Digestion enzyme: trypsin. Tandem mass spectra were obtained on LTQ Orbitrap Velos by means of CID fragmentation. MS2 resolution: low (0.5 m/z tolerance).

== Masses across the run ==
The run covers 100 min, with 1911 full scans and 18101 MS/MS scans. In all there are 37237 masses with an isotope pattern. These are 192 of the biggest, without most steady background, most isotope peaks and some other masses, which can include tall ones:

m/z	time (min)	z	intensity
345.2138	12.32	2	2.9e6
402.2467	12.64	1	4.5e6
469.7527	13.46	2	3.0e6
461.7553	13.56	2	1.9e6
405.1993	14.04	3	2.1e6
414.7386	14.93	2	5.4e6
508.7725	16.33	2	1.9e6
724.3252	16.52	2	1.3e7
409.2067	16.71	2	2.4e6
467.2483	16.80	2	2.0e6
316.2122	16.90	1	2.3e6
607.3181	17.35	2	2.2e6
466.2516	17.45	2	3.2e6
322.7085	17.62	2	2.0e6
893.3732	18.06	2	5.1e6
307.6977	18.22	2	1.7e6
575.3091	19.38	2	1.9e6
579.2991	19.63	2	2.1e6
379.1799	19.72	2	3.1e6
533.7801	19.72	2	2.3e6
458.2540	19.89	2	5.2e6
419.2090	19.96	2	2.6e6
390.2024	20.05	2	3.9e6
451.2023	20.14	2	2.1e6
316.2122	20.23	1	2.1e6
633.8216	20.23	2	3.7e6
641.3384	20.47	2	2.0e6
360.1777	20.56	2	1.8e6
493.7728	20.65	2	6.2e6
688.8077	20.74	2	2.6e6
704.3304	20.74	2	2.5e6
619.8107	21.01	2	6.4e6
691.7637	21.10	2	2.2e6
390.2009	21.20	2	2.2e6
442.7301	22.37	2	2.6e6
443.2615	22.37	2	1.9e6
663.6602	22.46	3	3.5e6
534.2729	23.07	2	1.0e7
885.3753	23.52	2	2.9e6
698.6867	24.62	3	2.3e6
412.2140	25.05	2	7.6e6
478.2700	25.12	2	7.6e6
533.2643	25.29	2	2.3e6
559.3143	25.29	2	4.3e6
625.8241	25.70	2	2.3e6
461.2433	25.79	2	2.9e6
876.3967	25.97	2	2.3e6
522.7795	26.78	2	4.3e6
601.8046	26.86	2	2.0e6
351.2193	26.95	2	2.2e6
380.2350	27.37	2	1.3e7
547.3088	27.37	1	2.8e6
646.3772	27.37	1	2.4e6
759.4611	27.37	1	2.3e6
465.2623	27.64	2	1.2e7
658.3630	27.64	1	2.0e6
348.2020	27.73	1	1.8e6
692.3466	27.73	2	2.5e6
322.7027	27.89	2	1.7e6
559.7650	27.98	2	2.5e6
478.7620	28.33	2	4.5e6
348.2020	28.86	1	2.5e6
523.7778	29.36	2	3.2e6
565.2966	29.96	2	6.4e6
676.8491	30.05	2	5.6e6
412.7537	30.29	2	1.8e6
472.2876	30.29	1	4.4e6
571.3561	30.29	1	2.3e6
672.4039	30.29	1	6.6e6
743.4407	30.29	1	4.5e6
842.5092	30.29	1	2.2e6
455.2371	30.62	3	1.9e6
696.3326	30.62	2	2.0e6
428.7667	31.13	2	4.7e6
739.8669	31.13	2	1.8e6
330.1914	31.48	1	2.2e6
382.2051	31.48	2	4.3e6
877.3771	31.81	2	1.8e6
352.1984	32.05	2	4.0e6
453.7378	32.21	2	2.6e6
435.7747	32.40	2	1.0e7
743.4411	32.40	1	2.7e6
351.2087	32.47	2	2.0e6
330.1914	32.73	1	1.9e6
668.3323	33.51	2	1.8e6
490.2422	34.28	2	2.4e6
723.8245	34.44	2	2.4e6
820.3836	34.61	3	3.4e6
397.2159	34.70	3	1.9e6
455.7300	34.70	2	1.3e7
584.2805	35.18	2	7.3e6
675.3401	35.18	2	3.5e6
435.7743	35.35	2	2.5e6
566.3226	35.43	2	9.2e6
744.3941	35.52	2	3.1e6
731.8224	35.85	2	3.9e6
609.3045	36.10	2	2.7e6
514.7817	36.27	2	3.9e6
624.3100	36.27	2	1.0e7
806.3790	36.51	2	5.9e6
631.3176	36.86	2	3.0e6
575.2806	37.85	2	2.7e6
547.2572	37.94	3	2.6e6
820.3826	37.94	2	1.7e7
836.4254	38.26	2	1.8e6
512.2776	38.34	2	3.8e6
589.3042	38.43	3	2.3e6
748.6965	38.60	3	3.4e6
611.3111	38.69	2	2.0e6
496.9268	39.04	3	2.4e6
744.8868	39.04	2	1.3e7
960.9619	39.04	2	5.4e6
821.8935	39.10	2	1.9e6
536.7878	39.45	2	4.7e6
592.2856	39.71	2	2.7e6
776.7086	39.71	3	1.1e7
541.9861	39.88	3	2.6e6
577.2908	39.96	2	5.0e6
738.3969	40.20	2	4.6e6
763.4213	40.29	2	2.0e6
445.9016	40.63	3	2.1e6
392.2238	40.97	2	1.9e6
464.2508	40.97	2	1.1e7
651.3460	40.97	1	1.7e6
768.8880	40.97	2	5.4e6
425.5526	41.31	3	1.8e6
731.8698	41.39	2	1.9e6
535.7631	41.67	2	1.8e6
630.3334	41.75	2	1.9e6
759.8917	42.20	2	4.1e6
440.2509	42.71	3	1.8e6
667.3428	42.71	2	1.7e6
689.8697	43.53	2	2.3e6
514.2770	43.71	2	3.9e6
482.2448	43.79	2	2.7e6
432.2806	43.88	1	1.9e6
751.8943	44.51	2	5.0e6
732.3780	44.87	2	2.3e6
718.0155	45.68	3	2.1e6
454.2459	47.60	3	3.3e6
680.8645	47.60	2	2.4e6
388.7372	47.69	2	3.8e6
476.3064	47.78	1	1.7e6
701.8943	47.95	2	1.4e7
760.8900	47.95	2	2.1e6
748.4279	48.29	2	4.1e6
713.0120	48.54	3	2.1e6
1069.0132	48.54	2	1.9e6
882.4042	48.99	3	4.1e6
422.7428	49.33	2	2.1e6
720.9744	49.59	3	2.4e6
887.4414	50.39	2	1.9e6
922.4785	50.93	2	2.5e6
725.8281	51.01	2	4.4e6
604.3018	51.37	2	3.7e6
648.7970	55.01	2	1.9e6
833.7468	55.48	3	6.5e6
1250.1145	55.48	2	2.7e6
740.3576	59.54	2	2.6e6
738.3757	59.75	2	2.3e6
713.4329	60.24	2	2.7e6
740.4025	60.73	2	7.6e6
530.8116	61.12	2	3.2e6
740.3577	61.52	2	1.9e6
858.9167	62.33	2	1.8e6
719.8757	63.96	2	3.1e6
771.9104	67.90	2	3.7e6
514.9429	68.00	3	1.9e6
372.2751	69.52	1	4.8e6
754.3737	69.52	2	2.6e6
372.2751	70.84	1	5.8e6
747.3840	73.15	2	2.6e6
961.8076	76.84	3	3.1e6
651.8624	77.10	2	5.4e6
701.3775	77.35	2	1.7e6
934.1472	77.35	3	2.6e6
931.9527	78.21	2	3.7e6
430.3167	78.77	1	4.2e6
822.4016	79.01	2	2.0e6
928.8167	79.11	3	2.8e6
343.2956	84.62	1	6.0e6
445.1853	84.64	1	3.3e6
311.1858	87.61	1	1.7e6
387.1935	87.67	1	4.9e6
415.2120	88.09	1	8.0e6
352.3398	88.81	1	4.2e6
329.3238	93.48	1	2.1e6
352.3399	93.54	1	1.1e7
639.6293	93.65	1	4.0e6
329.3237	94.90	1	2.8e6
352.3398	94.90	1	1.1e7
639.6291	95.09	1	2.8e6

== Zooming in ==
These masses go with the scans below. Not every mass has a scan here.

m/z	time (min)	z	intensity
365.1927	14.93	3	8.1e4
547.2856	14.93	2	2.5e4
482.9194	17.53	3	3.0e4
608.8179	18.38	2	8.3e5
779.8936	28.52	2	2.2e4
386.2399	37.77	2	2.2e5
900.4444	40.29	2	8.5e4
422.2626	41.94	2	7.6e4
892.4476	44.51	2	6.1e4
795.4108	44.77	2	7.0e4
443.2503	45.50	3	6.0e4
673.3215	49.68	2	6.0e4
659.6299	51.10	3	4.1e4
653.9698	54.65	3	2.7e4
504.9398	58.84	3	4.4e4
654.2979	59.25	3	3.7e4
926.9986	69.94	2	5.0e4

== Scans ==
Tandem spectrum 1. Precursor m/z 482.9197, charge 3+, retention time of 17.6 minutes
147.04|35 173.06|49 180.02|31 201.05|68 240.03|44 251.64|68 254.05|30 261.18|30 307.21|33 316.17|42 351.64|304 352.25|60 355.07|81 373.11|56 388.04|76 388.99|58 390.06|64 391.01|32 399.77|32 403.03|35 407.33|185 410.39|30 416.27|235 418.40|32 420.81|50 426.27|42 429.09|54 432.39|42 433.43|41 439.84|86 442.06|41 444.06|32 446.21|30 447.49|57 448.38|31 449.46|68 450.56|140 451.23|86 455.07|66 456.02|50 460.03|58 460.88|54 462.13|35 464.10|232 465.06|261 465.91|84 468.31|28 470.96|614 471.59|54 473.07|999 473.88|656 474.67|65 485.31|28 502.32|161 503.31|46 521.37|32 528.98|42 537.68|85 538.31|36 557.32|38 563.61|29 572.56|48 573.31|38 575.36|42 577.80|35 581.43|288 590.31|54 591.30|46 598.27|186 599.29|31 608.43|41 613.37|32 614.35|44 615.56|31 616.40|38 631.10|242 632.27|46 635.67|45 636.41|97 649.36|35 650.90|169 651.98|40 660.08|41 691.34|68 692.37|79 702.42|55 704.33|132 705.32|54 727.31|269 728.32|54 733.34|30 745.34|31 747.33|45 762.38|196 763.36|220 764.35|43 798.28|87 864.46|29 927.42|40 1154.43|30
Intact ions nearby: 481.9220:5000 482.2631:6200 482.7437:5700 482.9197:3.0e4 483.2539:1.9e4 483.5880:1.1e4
Annotated peaks: {"y1": 147.04, "y4": 502.32, "y6": 702.42, "y6²⁺": 351.64, "y7²⁺": 416.27, "y9²⁺": 537.68, "y10²⁺": 581.43, "y11²⁺": 631.10, "b6": 616.40, "b7": 745.34, "b9²⁺": 473.07, "b12²⁺": 650.90, "y5-H2O": 613.37, "y7-H2O²⁺": 407.33, "b4-H2O": 355.07, "b6-H2O": 598.27, "b7-H2O": 727.31, "b8-H2O": 798.28, "y4+i": 503.31, "b6-H2O+i": 599.29, "b7-H2O+i": 728.32}
Matches:
- EGVSKDEAENLKK [confident, 99%]

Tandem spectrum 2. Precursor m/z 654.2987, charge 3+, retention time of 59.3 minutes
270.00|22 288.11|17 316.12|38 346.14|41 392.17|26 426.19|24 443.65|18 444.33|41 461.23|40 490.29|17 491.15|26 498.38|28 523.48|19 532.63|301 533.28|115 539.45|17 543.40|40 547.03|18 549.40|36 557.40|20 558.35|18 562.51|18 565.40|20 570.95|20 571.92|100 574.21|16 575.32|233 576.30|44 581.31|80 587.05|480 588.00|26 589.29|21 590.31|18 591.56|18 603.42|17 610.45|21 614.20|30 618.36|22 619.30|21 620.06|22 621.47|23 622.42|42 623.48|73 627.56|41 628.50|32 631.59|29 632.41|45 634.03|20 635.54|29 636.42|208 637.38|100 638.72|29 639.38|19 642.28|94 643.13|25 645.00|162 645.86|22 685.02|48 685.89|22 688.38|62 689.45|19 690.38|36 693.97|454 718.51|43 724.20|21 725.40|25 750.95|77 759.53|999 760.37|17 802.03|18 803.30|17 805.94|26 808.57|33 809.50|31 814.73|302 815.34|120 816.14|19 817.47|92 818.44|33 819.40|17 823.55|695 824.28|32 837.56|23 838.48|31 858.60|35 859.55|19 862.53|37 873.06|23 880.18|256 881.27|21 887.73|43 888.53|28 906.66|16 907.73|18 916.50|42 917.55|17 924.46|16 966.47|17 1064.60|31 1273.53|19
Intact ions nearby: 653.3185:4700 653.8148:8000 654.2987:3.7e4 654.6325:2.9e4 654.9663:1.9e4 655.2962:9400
Annotated peaks: {"y3": 346.14, "y4": 461.23, "y6": 688.38, "y8": 858.60, "y9²⁺": 498.38, "y11²⁺": 636.42, "y13²⁺": 759.53, "y14²⁺": 823.55, "y15²⁺": 880.18, "y15³⁺": 587.05, "b3": 316.12, "b6": 690.38, "b14²⁺": 808.57, "y10²⁺ or b10-H2O²⁺": 571.92, "y5 or b5": 575.32, "y12²⁺ or b12²⁺": 693.97, "y6+i": 689.45, "y8+i": 859.55}
Matches:
- SDIQMDEFHGLINN[Deamidated]GNR [confident, 98%]

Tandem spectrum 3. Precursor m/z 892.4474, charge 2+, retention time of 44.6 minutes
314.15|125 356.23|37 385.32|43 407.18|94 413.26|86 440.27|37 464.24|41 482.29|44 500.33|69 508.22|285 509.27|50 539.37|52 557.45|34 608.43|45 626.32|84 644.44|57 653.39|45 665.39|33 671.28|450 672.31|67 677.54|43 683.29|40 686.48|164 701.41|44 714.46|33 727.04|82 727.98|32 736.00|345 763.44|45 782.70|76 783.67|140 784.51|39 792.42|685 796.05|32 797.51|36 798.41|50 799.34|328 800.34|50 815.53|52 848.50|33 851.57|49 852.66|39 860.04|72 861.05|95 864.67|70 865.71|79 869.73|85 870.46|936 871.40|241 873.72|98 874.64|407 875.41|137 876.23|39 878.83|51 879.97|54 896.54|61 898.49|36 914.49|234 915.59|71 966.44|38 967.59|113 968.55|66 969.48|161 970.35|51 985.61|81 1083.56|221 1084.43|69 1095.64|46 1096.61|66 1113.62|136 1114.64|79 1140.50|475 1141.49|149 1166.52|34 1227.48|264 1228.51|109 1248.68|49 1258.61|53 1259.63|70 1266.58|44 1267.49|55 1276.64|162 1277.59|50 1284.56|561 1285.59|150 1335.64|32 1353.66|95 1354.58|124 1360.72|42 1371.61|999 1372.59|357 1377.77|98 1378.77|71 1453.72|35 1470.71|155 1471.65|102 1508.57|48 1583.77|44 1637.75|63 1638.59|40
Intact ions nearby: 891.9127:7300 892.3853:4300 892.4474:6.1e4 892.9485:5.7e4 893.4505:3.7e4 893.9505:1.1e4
Annotated peaks: {"y3": 407.18, "y4": 508.22, "y5": 671.28, "y6": 799.34, "y7": 870.46, "y8": 969.48, "y9": 1083.56, "y10": 1140.50, "y11": 1227.48, "y12": 1284.56, "y13": 1371.61, "y13²⁺": 686.48, "y14": 1470.71, "y14²⁺": 736.00, "y15": 1583.77, "y15²⁺": 792.42, "b3": 314.15, "b4": 413.26, "b5": 500.33, "b6": 557.45, "b7": 644.44, "b8": 701.41, "b9": 815.53, "b10": 914.49, "b11": 985.61, "b12": 1113.62, "b13": 1276.64, "b14": 1377.77, "b16": 1637.75, "y12-H2O": 1266.58, "y12-NH3": 1267.49, "y13-H2O": 1353.66, "y13-NH3": 1354.58, "y14-NH3": 1453.72, "y14-H2O²⁺": 727.04, "b5-H2O": 482.29, "b6-H2O": 539.37, "b7-H2O": 626.32, "b8-H2O": 683.29, "b9-NH3": 798.41, "b10-H2O": 896.54, "b11-H2O": 967.59, "b12-H2O": 1095.64, "b12-NH3": 1096.61, "b13-H2O": 1258.61, "b13-NH3": 1259.63, "b14-NH3": 1360.72, "a4": 385.32, "a13": 1248.68, "y4+i": 509.27, "y5+i": 672.31, "y6+i": 800.34, "y7+i": 871.40, "b10+i": 915.59, "y8+i": 970.35, "y9+i": 1084.43, "b12+i": 1114.64, "y10+i": 1141.49, "y11+i": 1228.51, "b13+i": 1277.59, "y12+i": 1285.59, "y13+i": 1372.59, "b14+i": 1378.77, "y14+i": 1471.65, "b16+i": 1638.59}
Matches:
- TVLVSGSGNVAQYTMEK [confident, 99%]

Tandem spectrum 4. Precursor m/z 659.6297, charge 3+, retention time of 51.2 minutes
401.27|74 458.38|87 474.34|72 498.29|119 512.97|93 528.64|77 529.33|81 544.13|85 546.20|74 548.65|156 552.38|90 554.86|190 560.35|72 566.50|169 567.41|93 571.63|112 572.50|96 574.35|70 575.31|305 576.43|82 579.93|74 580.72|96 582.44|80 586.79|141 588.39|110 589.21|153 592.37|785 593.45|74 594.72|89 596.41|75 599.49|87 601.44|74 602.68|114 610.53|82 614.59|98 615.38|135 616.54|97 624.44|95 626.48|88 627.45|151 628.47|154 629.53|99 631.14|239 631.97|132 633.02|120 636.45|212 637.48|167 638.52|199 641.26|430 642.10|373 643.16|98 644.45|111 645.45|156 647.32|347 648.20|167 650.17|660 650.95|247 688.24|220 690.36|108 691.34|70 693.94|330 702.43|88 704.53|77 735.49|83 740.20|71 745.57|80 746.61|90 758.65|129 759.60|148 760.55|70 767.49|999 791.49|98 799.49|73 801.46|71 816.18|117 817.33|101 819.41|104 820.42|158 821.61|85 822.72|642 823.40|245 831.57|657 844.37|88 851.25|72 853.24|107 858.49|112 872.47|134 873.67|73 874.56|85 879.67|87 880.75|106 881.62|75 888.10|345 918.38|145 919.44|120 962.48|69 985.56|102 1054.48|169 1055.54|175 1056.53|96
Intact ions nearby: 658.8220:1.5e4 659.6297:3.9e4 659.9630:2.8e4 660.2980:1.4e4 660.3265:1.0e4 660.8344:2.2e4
Compared with scan 2, the neutral mass is about 15.99 Da heavier. The peaks in common include scan 2's y8 and y9²⁺. Shifted by that mass, divided by the ion's charge: that scan's y13²⁺ to 767.49, y14²⁺ to 831.57, y15²⁺ to 888.10, y15³⁺ to 592.37.
Annotated peaks: {"y5": 575.31, "y7": 801.46, "y7²⁺": 401.27, "y8": 858.49, "y9²⁺": 498.29, "y12²⁺": 693.94, "y13²⁺": 767.49, "y14²⁺": 831.57, "y15²⁺": 888.10, "y15³⁺": 592.37, "b9²⁺": 560.35, "b11²⁺": 645.45, "y11²⁺ or b11-H2O²⁺": 636.45, "y6 or b6-H2O": 688.24, "y5+i": 576.43}
Matches:
- SDIQM[Oxidation]DEFHGLINN[Deamidated]GNR [leaning, 70%]
- SDIQM[Oxidation]DEFHGLINNGN[Deamidated]R [doubtful, 15%]
- SDIQM[Oxidation]DEFHGLIN[Deamidated]NGNR [doubtful, 10%]
Positional isomers that this scan does not fully resolve.

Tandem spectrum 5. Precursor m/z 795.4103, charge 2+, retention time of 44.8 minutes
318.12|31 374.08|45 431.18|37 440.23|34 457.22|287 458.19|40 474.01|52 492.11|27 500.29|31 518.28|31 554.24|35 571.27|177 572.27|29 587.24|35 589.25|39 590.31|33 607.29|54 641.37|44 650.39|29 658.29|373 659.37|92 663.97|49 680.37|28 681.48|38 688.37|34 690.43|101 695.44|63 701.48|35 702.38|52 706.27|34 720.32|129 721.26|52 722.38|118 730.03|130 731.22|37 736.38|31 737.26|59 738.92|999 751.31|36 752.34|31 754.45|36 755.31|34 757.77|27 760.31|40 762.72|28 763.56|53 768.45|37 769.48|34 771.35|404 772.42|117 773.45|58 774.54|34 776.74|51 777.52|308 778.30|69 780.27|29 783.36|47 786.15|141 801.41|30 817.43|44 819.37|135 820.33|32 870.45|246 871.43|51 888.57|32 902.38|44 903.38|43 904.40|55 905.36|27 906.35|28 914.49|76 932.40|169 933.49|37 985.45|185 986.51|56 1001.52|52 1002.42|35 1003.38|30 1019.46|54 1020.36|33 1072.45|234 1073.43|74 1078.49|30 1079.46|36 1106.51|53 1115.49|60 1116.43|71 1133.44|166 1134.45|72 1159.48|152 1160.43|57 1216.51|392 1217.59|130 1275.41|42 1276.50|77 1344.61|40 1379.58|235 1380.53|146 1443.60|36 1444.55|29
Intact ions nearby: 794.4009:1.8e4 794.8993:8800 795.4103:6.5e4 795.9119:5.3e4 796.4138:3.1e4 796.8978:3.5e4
Annotated peaks: {"y4": 457.22, "y5": 571.27, "y6": 658.29, "y7": 771.35, "y8": 870.45, "y9": 985.45, "y10": 1072.45, "y11": 1159.48, "y12": 1216.51, "y13": 1379.58, "y13²⁺": 690.43, "y14²⁺": 738.92, "b3": 374.08, "b4": 431.18, "b5": 518.28, "b7": 720.32, "b8": 819.37, "b9": 932.40, "b10": 1019.46, "b11": 1133.44, "b13": 1344.61, "b14": 1443.60, "y4-NH3": 440.23, "y5-NH3": 554.24, "y14-H2O²⁺": 730.03, "b6-H2O": 587.24, "b10-H2O": 1001.52, "b11-H2O": 1115.49, "b11-NH3": 1116.43, "a9": 904.40, "precursor-H2O²⁺": 786.15, "y4+i": 458.19, "y5+i": 572.27, "y6+i": 659.37, "b7+i": 721.26, "y7+i": 772.42, "b8+i": 820.33, "y8+i": 871.43, "b9+i": 933.49, "y9+i": 986.51, "b10-H2O+i": 1002.42, "b10+i": 1020.36, "y10+i": 1073.43, "b11+i": 1134.45, "y11+i": 1160.43, "y12+i": 1217.59, "y13+i": 1380.53, "b14+i": 1444.55}
Matches:
- LPYGSSDVLSNPNVK [confident, 99%]

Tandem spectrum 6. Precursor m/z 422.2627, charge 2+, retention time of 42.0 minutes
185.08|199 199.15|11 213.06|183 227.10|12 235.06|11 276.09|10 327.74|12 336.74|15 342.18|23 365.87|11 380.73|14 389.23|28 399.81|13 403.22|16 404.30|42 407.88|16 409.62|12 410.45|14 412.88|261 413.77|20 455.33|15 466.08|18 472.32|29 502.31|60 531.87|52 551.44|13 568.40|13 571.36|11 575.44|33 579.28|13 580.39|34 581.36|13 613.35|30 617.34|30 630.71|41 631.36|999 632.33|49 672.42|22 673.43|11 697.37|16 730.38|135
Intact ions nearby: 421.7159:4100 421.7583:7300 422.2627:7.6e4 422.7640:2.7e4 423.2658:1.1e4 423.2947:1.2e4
Annotated peaks: {"y3": 389.23, "y4": 502.31, "y5": 631.36, "y6": 730.38, "b2": 213.06, "b3": 342.18, "y5-H2O": 613.35, "a2": 185.08, "y5+i": 632.33}
Matches:
- IVEILEK [doubtful, 30%]
- LVELLEK [doubtful, 30%]
- LVEIIEK [doubtful, 30%]
The sequence fits with Ile and with Leu.

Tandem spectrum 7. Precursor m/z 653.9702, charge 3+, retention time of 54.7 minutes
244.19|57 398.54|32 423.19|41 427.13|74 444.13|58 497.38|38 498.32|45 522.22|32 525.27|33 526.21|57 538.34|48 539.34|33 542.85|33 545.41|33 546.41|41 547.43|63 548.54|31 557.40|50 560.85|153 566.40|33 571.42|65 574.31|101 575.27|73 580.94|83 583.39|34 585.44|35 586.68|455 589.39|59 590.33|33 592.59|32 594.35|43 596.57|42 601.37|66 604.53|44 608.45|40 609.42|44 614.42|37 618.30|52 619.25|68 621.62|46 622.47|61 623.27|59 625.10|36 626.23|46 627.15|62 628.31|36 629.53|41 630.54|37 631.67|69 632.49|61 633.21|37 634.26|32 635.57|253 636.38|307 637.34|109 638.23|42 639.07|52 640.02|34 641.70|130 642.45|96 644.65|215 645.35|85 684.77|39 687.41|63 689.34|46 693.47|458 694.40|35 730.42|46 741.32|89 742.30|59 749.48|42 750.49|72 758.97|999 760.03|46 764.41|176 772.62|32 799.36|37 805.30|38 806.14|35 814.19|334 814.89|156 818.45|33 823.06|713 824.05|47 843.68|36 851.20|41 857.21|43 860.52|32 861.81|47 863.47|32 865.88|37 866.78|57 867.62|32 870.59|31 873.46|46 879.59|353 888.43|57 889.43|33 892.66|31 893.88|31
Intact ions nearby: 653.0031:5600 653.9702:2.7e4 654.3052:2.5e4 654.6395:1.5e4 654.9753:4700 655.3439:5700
Annotated peaks: {"y5": 574.31, "y6": 687.41, "y12²⁺": 693.47, "y13²⁺": 758.97, "y14²⁺": 823.06, "y15²⁺": 879.59, "y15³⁺": 586.68, "b4": 444.13, "b10²⁺": 580.94}
Matches:
- SDIQMDEFHGLINNGNR [confident, 99%]

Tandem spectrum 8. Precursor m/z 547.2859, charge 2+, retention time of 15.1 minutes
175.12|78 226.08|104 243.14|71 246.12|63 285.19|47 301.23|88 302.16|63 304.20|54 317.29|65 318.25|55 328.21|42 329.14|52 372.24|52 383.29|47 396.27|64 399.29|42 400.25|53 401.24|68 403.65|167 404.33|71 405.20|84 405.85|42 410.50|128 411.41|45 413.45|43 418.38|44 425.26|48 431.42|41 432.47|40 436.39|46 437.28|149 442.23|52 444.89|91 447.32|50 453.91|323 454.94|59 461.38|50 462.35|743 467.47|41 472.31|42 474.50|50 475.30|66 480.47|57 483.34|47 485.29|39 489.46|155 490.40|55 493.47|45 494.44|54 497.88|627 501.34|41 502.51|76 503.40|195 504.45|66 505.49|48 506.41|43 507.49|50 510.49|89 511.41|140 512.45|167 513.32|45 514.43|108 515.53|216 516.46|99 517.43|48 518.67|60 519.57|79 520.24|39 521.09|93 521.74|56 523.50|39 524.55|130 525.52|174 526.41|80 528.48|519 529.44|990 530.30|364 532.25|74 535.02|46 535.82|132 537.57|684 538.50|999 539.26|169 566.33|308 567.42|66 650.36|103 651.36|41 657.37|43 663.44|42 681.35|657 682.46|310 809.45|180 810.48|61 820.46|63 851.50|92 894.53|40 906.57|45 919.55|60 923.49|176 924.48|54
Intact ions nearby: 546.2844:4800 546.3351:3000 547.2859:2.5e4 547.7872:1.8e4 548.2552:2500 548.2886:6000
Annotated peaks: {"y1": 175.12, "y3": 437.28, "y4": 566.33, "y5": 681.35, "y6": 809.45, "y6²⁺": 405.20, "y7": 923.49, "y7²⁺": 462.35, "y8²⁺": 497.88, "b3": 285.19, "b6": 657.37, "b7": 820.46, "b8": 919.55, "precursor-H2O²⁺": 538.50, "y4+i": 567.42, "y5+i": 682.46, "y6+i": 810.48, "y7+i": 924.48}
Matches:
- VANKDEYVR [confident, 99%]

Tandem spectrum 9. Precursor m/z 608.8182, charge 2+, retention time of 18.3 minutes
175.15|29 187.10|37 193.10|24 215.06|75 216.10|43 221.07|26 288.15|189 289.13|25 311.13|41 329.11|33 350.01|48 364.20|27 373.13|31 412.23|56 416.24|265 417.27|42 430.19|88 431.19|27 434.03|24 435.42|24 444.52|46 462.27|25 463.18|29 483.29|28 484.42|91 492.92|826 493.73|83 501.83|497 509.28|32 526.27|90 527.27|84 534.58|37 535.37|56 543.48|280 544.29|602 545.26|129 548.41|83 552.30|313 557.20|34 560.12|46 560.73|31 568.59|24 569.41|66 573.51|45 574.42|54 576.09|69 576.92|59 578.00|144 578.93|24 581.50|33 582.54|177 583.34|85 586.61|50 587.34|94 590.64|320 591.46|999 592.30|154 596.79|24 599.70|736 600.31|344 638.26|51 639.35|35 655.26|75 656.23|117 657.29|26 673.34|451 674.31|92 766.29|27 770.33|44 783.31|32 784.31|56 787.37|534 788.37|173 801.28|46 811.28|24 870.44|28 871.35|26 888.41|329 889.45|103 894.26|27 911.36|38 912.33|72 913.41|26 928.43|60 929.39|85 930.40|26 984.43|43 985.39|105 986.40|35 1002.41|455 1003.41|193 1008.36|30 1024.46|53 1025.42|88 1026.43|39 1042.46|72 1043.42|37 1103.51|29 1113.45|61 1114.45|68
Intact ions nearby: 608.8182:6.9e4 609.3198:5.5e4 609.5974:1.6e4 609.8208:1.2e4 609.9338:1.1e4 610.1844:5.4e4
Annotated peaks: {"y1": 175.15, "y2": 288.15, "y3": 416.24, "y5": 673.34, "y6": 787.37, "y7": 888.41, "y8": 1002.41, "y8²⁺": 501.83, "y9": 1103.51, "y9²⁺": 552.30, "b2": 215.06, "b3": 329.11, "b4": 430.19, "b7": 801.28, "b8": 929.39, "b9": 1042.46, "y6-NH3": 770.33, "y7-H2O": 870.44, "y8-H2O": 984.43, "y8-NH3": 985.39, "y9-H2O²⁺": 543.48, "b3-H2O": 311.13, "b4-H2O": 412.23, "b6-NH3": 656.23, "b7-H2O": 783.31, "b7-NH3": 784.31, "b8-H2O": 911.36, "b8-NH3": 912.33, "b9-H2O": 1024.46, "b9-NH3": 1025.42, "a2": 187.10, "b5-H2O or y4-H2O": 526.27, "y4 or b5": 544.29, "precursor-H2O²⁺": 599.70, "y3+i": 417.27, "b4+i": 431.19, "b6-NH3+i": 657.29, "y5+i": 674.31, "y6+i": 788.37, "y7+i": 889.45, "b8-NH3+i": 913.41, "b8+i": 930.40, "y8-NH3+i": 986.40, "y8+i": 1003.41, "b9-NH3+i": 1026.43, "b9+i": 1043.42}
Matches:
- LTNTNEQQLR [confident, 99%]

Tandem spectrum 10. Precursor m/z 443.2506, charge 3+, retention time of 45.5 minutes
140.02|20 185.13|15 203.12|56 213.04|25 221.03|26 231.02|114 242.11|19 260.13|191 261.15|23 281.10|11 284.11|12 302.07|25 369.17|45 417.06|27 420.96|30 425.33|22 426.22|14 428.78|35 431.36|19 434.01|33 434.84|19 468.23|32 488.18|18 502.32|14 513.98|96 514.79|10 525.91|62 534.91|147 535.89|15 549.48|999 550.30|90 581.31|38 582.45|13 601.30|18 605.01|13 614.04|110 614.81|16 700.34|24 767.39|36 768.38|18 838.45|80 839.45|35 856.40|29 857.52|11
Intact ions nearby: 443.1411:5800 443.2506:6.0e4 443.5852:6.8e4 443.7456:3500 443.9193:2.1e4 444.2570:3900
Annotated peaks: {"y2": 260.13, "y7²⁺": 420.96, "y8²⁺": 513.98, "y9²⁺": 549.48, "y10²⁺": 614.04, "b2": 231.02, "b3": 302.07, "b4": 488.18, "b6": 700.34, "b7": 856.40, "b7²⁺": 428.78, "b9²⁺": 534.91, "b2-H2O": 213.04, "b7-H2O": 838.45, "b8-H2O²⁺": 468.23, "b9-H2O²⁺": 525.91, "a2": 203.12, "b7-H2O+i": 839.45, "b7+i": 857.52}
Matches:
- TEAWLVRPDIK [confident, 99%]

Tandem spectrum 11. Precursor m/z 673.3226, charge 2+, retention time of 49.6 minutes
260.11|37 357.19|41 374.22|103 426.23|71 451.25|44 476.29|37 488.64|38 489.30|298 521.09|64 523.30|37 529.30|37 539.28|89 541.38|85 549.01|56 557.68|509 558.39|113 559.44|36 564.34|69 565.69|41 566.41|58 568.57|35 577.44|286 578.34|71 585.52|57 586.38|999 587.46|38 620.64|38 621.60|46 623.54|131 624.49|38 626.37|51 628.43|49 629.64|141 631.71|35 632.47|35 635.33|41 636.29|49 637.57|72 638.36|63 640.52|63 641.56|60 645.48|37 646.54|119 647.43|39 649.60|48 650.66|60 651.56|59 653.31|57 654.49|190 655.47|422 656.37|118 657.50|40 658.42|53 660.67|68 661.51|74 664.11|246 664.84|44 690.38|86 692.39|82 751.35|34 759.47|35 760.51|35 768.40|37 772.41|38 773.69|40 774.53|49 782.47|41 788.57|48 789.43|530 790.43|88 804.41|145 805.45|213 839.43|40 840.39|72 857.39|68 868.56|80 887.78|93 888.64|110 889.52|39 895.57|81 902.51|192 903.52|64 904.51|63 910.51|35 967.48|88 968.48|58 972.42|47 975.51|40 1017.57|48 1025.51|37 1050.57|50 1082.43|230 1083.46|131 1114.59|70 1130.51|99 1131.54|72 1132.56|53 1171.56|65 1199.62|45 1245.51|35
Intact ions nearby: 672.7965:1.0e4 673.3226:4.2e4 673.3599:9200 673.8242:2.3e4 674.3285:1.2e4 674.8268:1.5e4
Annotated peaks: {"y3": 374.22, "y4": 489.30, "y6": 789.43, "y7": 902.51, "y8": 1017.57, "y9": 1114.59, "y9²⁺": 557.68, "y10²⁺": 586.38, "b8": 857.39, "b9": 972.42, "b11": 1199.62, "y3-NH3": 357.19, "y6-NH3": 772.41, "y10-H2O²⁺": 577.44, "b5-H2O": 426.23, "b6-H2O": 539.28, "b7-H2O": 653.31, "b8-H2O": 839.43, "b8-NH3": 840.39, "a6": 529.30, "y6+i": 790.43, "y7+i": 903.52}
Matches:
- SSGPDLNWN[Deamidated]NLK [confident, 98%]

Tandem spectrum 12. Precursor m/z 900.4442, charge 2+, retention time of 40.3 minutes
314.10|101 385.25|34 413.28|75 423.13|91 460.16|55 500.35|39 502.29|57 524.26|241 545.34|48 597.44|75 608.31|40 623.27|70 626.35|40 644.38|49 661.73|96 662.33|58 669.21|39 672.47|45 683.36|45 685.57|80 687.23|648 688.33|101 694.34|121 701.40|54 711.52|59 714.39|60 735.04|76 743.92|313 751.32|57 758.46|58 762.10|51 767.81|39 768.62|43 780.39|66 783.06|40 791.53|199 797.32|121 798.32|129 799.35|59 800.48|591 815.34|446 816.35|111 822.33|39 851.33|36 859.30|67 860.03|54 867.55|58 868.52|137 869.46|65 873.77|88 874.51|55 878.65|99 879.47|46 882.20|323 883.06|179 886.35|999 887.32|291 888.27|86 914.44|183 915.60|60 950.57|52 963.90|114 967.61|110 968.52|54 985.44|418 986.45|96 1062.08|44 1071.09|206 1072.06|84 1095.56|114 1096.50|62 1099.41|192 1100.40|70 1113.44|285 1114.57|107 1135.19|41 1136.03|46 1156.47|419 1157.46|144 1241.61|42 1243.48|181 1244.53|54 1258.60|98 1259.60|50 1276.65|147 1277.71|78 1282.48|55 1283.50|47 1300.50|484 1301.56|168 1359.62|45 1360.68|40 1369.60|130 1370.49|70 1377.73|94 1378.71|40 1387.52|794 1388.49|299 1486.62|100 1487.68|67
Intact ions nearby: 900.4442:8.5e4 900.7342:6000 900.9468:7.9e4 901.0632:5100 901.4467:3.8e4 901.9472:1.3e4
Compared with scan 3, this peptide measures about 15.99 Da heavier. The peaks in common include scan 3's b4, b5, b7, b8, b10, b12, b13 and b14. Moved by the same mass: that scan's y3 to 423.13, y4 to 524.26, y5 to 687.23, y7 to 886.35, y8 to 985.44.
Annotated peaks: {"y3": 423.13, "y4": 524.26, "y5": 687.23, "y7": 886.35, "y8": 985.44, "y9": 1099.41, "y10": 1156.47, "y11": 1243.48, "y12": 1300.50, "y13": 1387.52, "y13²⁺": 694.34, "y14": 1486.62, "y14²⁺": 743.92, "y15²⁺": 800.48, "b3": 314.10, "b4": 413.28, "b5": 500.35, "b7": 644.38, "b8": 701.40, "b10": 914.44, "b12": 1113.44, "b13": 1276.65, "b14": 1377.73, "y5-H2O": 669.21, "y12-H2O": 1282.48, "y13-H2O": 1369.60, "b7-H2O": 626.35, "b8-H2O": 683.36, "b12-H2O": 1095.56, "b13-H2O": 1258.60, "b14-H2O": 1359.62, "a4": 385.25, "b9-H2O or y6-H2O": 797.32, "b9-NH3 or y6-NH3": 798.32, "y6 or b9": 815.34, "y5+i": 688.33, "y7+i": 887.32, "b10+i": 915.60, "y8+i": 986.45, "y9+i": 1100.40, "b12+i": 1114.57, "y10+i": 1157.46, "y11+i": 1244.53, "b13+i": 1277.71, "y12+i": 1301.56, "b14+i": 1378.71, "y13+i": 1388.49, "y14+i": 1487.68}
Matches:
- TVLVSGSGNVAQYTM[Oxidation]EK [confident, 99%]

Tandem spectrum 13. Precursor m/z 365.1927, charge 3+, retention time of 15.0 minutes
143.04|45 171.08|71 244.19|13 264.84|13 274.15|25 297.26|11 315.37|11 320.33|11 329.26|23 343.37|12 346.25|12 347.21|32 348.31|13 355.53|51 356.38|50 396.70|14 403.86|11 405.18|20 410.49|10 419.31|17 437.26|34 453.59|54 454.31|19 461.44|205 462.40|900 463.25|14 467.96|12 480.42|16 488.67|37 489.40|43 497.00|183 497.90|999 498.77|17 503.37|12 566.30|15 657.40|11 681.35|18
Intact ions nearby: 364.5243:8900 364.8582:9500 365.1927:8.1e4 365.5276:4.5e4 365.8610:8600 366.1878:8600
Same neutral mass as scan 8, at another charge and at about the same time. Recurring here: scan 8's y3, y7²⁺ and y8²⁺.
Annotated peaks: {"y2": 274.15, "y3": 437.26, "y7²⁺": 462.40, "y8²⁺": 497.90, "b2": 171.08, "b6²⁺": 329.26, "y8-H2O²⁺": 488.67}
Matches:
- VANKDEYVR [confident, 99%]

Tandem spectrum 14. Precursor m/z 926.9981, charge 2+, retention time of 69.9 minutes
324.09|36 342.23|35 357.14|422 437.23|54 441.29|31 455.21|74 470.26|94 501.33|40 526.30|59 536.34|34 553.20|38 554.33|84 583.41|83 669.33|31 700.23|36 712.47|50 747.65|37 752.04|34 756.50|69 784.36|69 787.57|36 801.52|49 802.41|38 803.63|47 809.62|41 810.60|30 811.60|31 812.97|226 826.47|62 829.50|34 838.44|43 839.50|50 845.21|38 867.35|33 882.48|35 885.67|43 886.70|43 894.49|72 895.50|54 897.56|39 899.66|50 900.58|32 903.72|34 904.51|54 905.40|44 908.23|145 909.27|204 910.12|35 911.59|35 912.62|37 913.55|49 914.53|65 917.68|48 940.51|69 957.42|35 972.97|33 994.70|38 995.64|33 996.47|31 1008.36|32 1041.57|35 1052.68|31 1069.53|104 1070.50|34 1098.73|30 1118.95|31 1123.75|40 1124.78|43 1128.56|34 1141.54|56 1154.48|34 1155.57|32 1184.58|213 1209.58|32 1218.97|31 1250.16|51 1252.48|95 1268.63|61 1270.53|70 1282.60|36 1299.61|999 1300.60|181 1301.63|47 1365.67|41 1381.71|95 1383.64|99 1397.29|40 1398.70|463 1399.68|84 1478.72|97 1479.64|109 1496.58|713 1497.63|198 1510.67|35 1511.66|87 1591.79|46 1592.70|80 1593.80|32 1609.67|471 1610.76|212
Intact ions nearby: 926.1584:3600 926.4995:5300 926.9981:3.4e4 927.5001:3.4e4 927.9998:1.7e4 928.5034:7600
Annotated peaks: {"y3": 357.14, "y4": 470.26, "y5": 583.41, "y6": 712.47, "y7": 826.47, "y8": 940.51, "y9": 1069.53, "y10": 1184.58, "y11": 1299.61, "y12": 1398.70, "y13": 1511.66, "y14²⁺": 812.97, "b3": 342.23, "b4": 455.21, "b5": 554.33, "b6": 669.33, "b7": 784.36, "b8": 913.55, "b10": 1141.54, "b11": 1270.53, "b12": 1383.64, "b13": 1496.58, "b14": 1609.67, "y11-NH3": 1282.60, "y12-NH3": 1381.71, "b3-H2O": 324.09, "b4-H2O": 437.23, "b5-H2O": 536.34, "b11-H2O": 1252.48, "b12-H2O": 1365.67, "b13-H2O": 1478.72, "b13-NH3": 1479.64, "b14-H2O": 1591.79, "b14-NH3": 1592.70, "a5": 526.30, "y9+i": 1070.50, "y11+i": 1300.60, "y12+i": 1399.68, "b13+i": 1497.63, "b14-NH3+i": 1593.80, "b14+i": 1610.76}
Matches:
- EVLIVDDENNELILPK [confident, 99%]

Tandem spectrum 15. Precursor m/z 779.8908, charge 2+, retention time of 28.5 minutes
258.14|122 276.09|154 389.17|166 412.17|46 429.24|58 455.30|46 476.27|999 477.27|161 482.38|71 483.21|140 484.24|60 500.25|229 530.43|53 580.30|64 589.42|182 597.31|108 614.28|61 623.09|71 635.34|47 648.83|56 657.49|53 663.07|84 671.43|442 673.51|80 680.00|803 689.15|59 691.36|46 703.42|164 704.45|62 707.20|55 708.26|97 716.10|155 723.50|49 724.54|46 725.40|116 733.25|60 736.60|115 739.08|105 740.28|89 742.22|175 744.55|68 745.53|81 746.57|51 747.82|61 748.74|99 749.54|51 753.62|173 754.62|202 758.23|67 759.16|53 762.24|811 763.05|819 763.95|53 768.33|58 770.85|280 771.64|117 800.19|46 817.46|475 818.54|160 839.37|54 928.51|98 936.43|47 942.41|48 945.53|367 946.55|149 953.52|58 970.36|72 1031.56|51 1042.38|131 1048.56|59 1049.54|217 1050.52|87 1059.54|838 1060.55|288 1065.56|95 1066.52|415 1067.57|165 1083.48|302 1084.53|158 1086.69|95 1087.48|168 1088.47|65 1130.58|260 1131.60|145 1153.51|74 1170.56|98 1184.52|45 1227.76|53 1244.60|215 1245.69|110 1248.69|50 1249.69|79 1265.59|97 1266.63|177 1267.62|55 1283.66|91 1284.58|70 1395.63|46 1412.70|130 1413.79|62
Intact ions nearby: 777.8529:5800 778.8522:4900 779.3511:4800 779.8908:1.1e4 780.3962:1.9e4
Annotated peaks: {"y2": 276.09, "y3": 389.17, "y4": 476.27, "y5": 589.42, "y6": 703.42, "y7": 817.46, "y8": 945.53, "y9": 1059.54, "y9²⁺": 530.43, "y10": 1130.58, "y11": 1244.60, "y12²⁺": 680.00, "y13²⁺": 736.60, "b4": 429.24, "b5": 500.25, "b6": 614.28, "b7": 742.22, "b9": 970.36, "b10": 1083.48, "b11": 1170.56, "b12": 1283.66, "b13": 1412.70, "y2-H2O": 258.14, "y8-NH3": 928.51, "b4-NH3": 412.17, "b5-H2O": 482.38, "b5-NH3": 483.21, "b6-NH3": 597.31, "b7-NH3": 725.40, "b8-NH3": 839.37, "b9-NH3": 953.52, "b10-H2O": 1065.56, "b10-NH3": 1066.52, "b11-NH3": 1153.51, "b12-H2O": 1265.59, "b12-NH3": 1266.63, "b13-NH3": 1395.63, "a9": 942.41, "precursor-H2O²⁺": 770.85, "y4+i": 477.27, "b5-NH3+i": 484.24, "y6+i": 704.45, "y7+i": 818.54, "y8+i": 946.55, "y9+i": 1060.55, "b10-NH3+i": 1067.57, "b10+i": 1084.53, "y10+i": 1131.60, "y11+i": 1245.69, "b12-NH3+i": 1267.62, "b12+i": 1284.58, "b13+i": 1413.79}
Matches:
- SLNNANQNNISIEK [confident, 99%]

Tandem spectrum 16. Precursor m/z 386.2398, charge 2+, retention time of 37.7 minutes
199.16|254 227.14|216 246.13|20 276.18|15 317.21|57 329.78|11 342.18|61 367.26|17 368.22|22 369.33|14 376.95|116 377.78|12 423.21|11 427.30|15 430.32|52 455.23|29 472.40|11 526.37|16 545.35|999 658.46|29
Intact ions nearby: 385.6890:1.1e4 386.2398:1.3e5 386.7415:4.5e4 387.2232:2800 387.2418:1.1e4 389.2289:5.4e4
Annotated peaks: {"y2": 246.13, "y3": 317.21, "y4": 430.32, "y5": 545.35, "y6": 658.46, "b2": 227.14, "b3": 342.18, "b4": 455.23, "b5": 526.37, "a2": 199.16}
Matches:
- LLDLAAR [tentative, 45%]
- LLDIAAR [tentative, 45%]
The sequence fits with Ile and with Leu.

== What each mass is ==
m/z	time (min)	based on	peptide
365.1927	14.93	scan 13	VANKDEYVR
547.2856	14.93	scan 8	VANKDEYVR
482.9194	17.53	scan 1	EGVSKDEAENLKK
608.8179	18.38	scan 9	LTNTNEQQLR
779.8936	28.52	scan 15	SLNNANQNNISIEK
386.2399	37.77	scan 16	LLDLAAR (I or L uncertain)
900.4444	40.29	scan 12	TVLVSGSGNVAQYTM[Oxidation]EK
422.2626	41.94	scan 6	IVEILEK (I or L uncertain)
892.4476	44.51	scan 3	TVLVSGSGNVAQYTMEK
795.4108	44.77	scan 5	LPYGSSDVLSNPNVK
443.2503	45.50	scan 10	TEAWLVRPDIK
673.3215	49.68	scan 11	SSGPDLNWN[Deamidated]NLK
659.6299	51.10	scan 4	SDIQM[Oxidation]DEFHGLINN[Deamidated]GNR (site uncertain)
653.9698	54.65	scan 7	SDIQMDEFHGLINNGNR
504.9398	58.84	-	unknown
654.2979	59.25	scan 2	SDIQMDEFHGLINN[Deamidated]GNR
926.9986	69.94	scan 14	EVLIVDDENNELILPK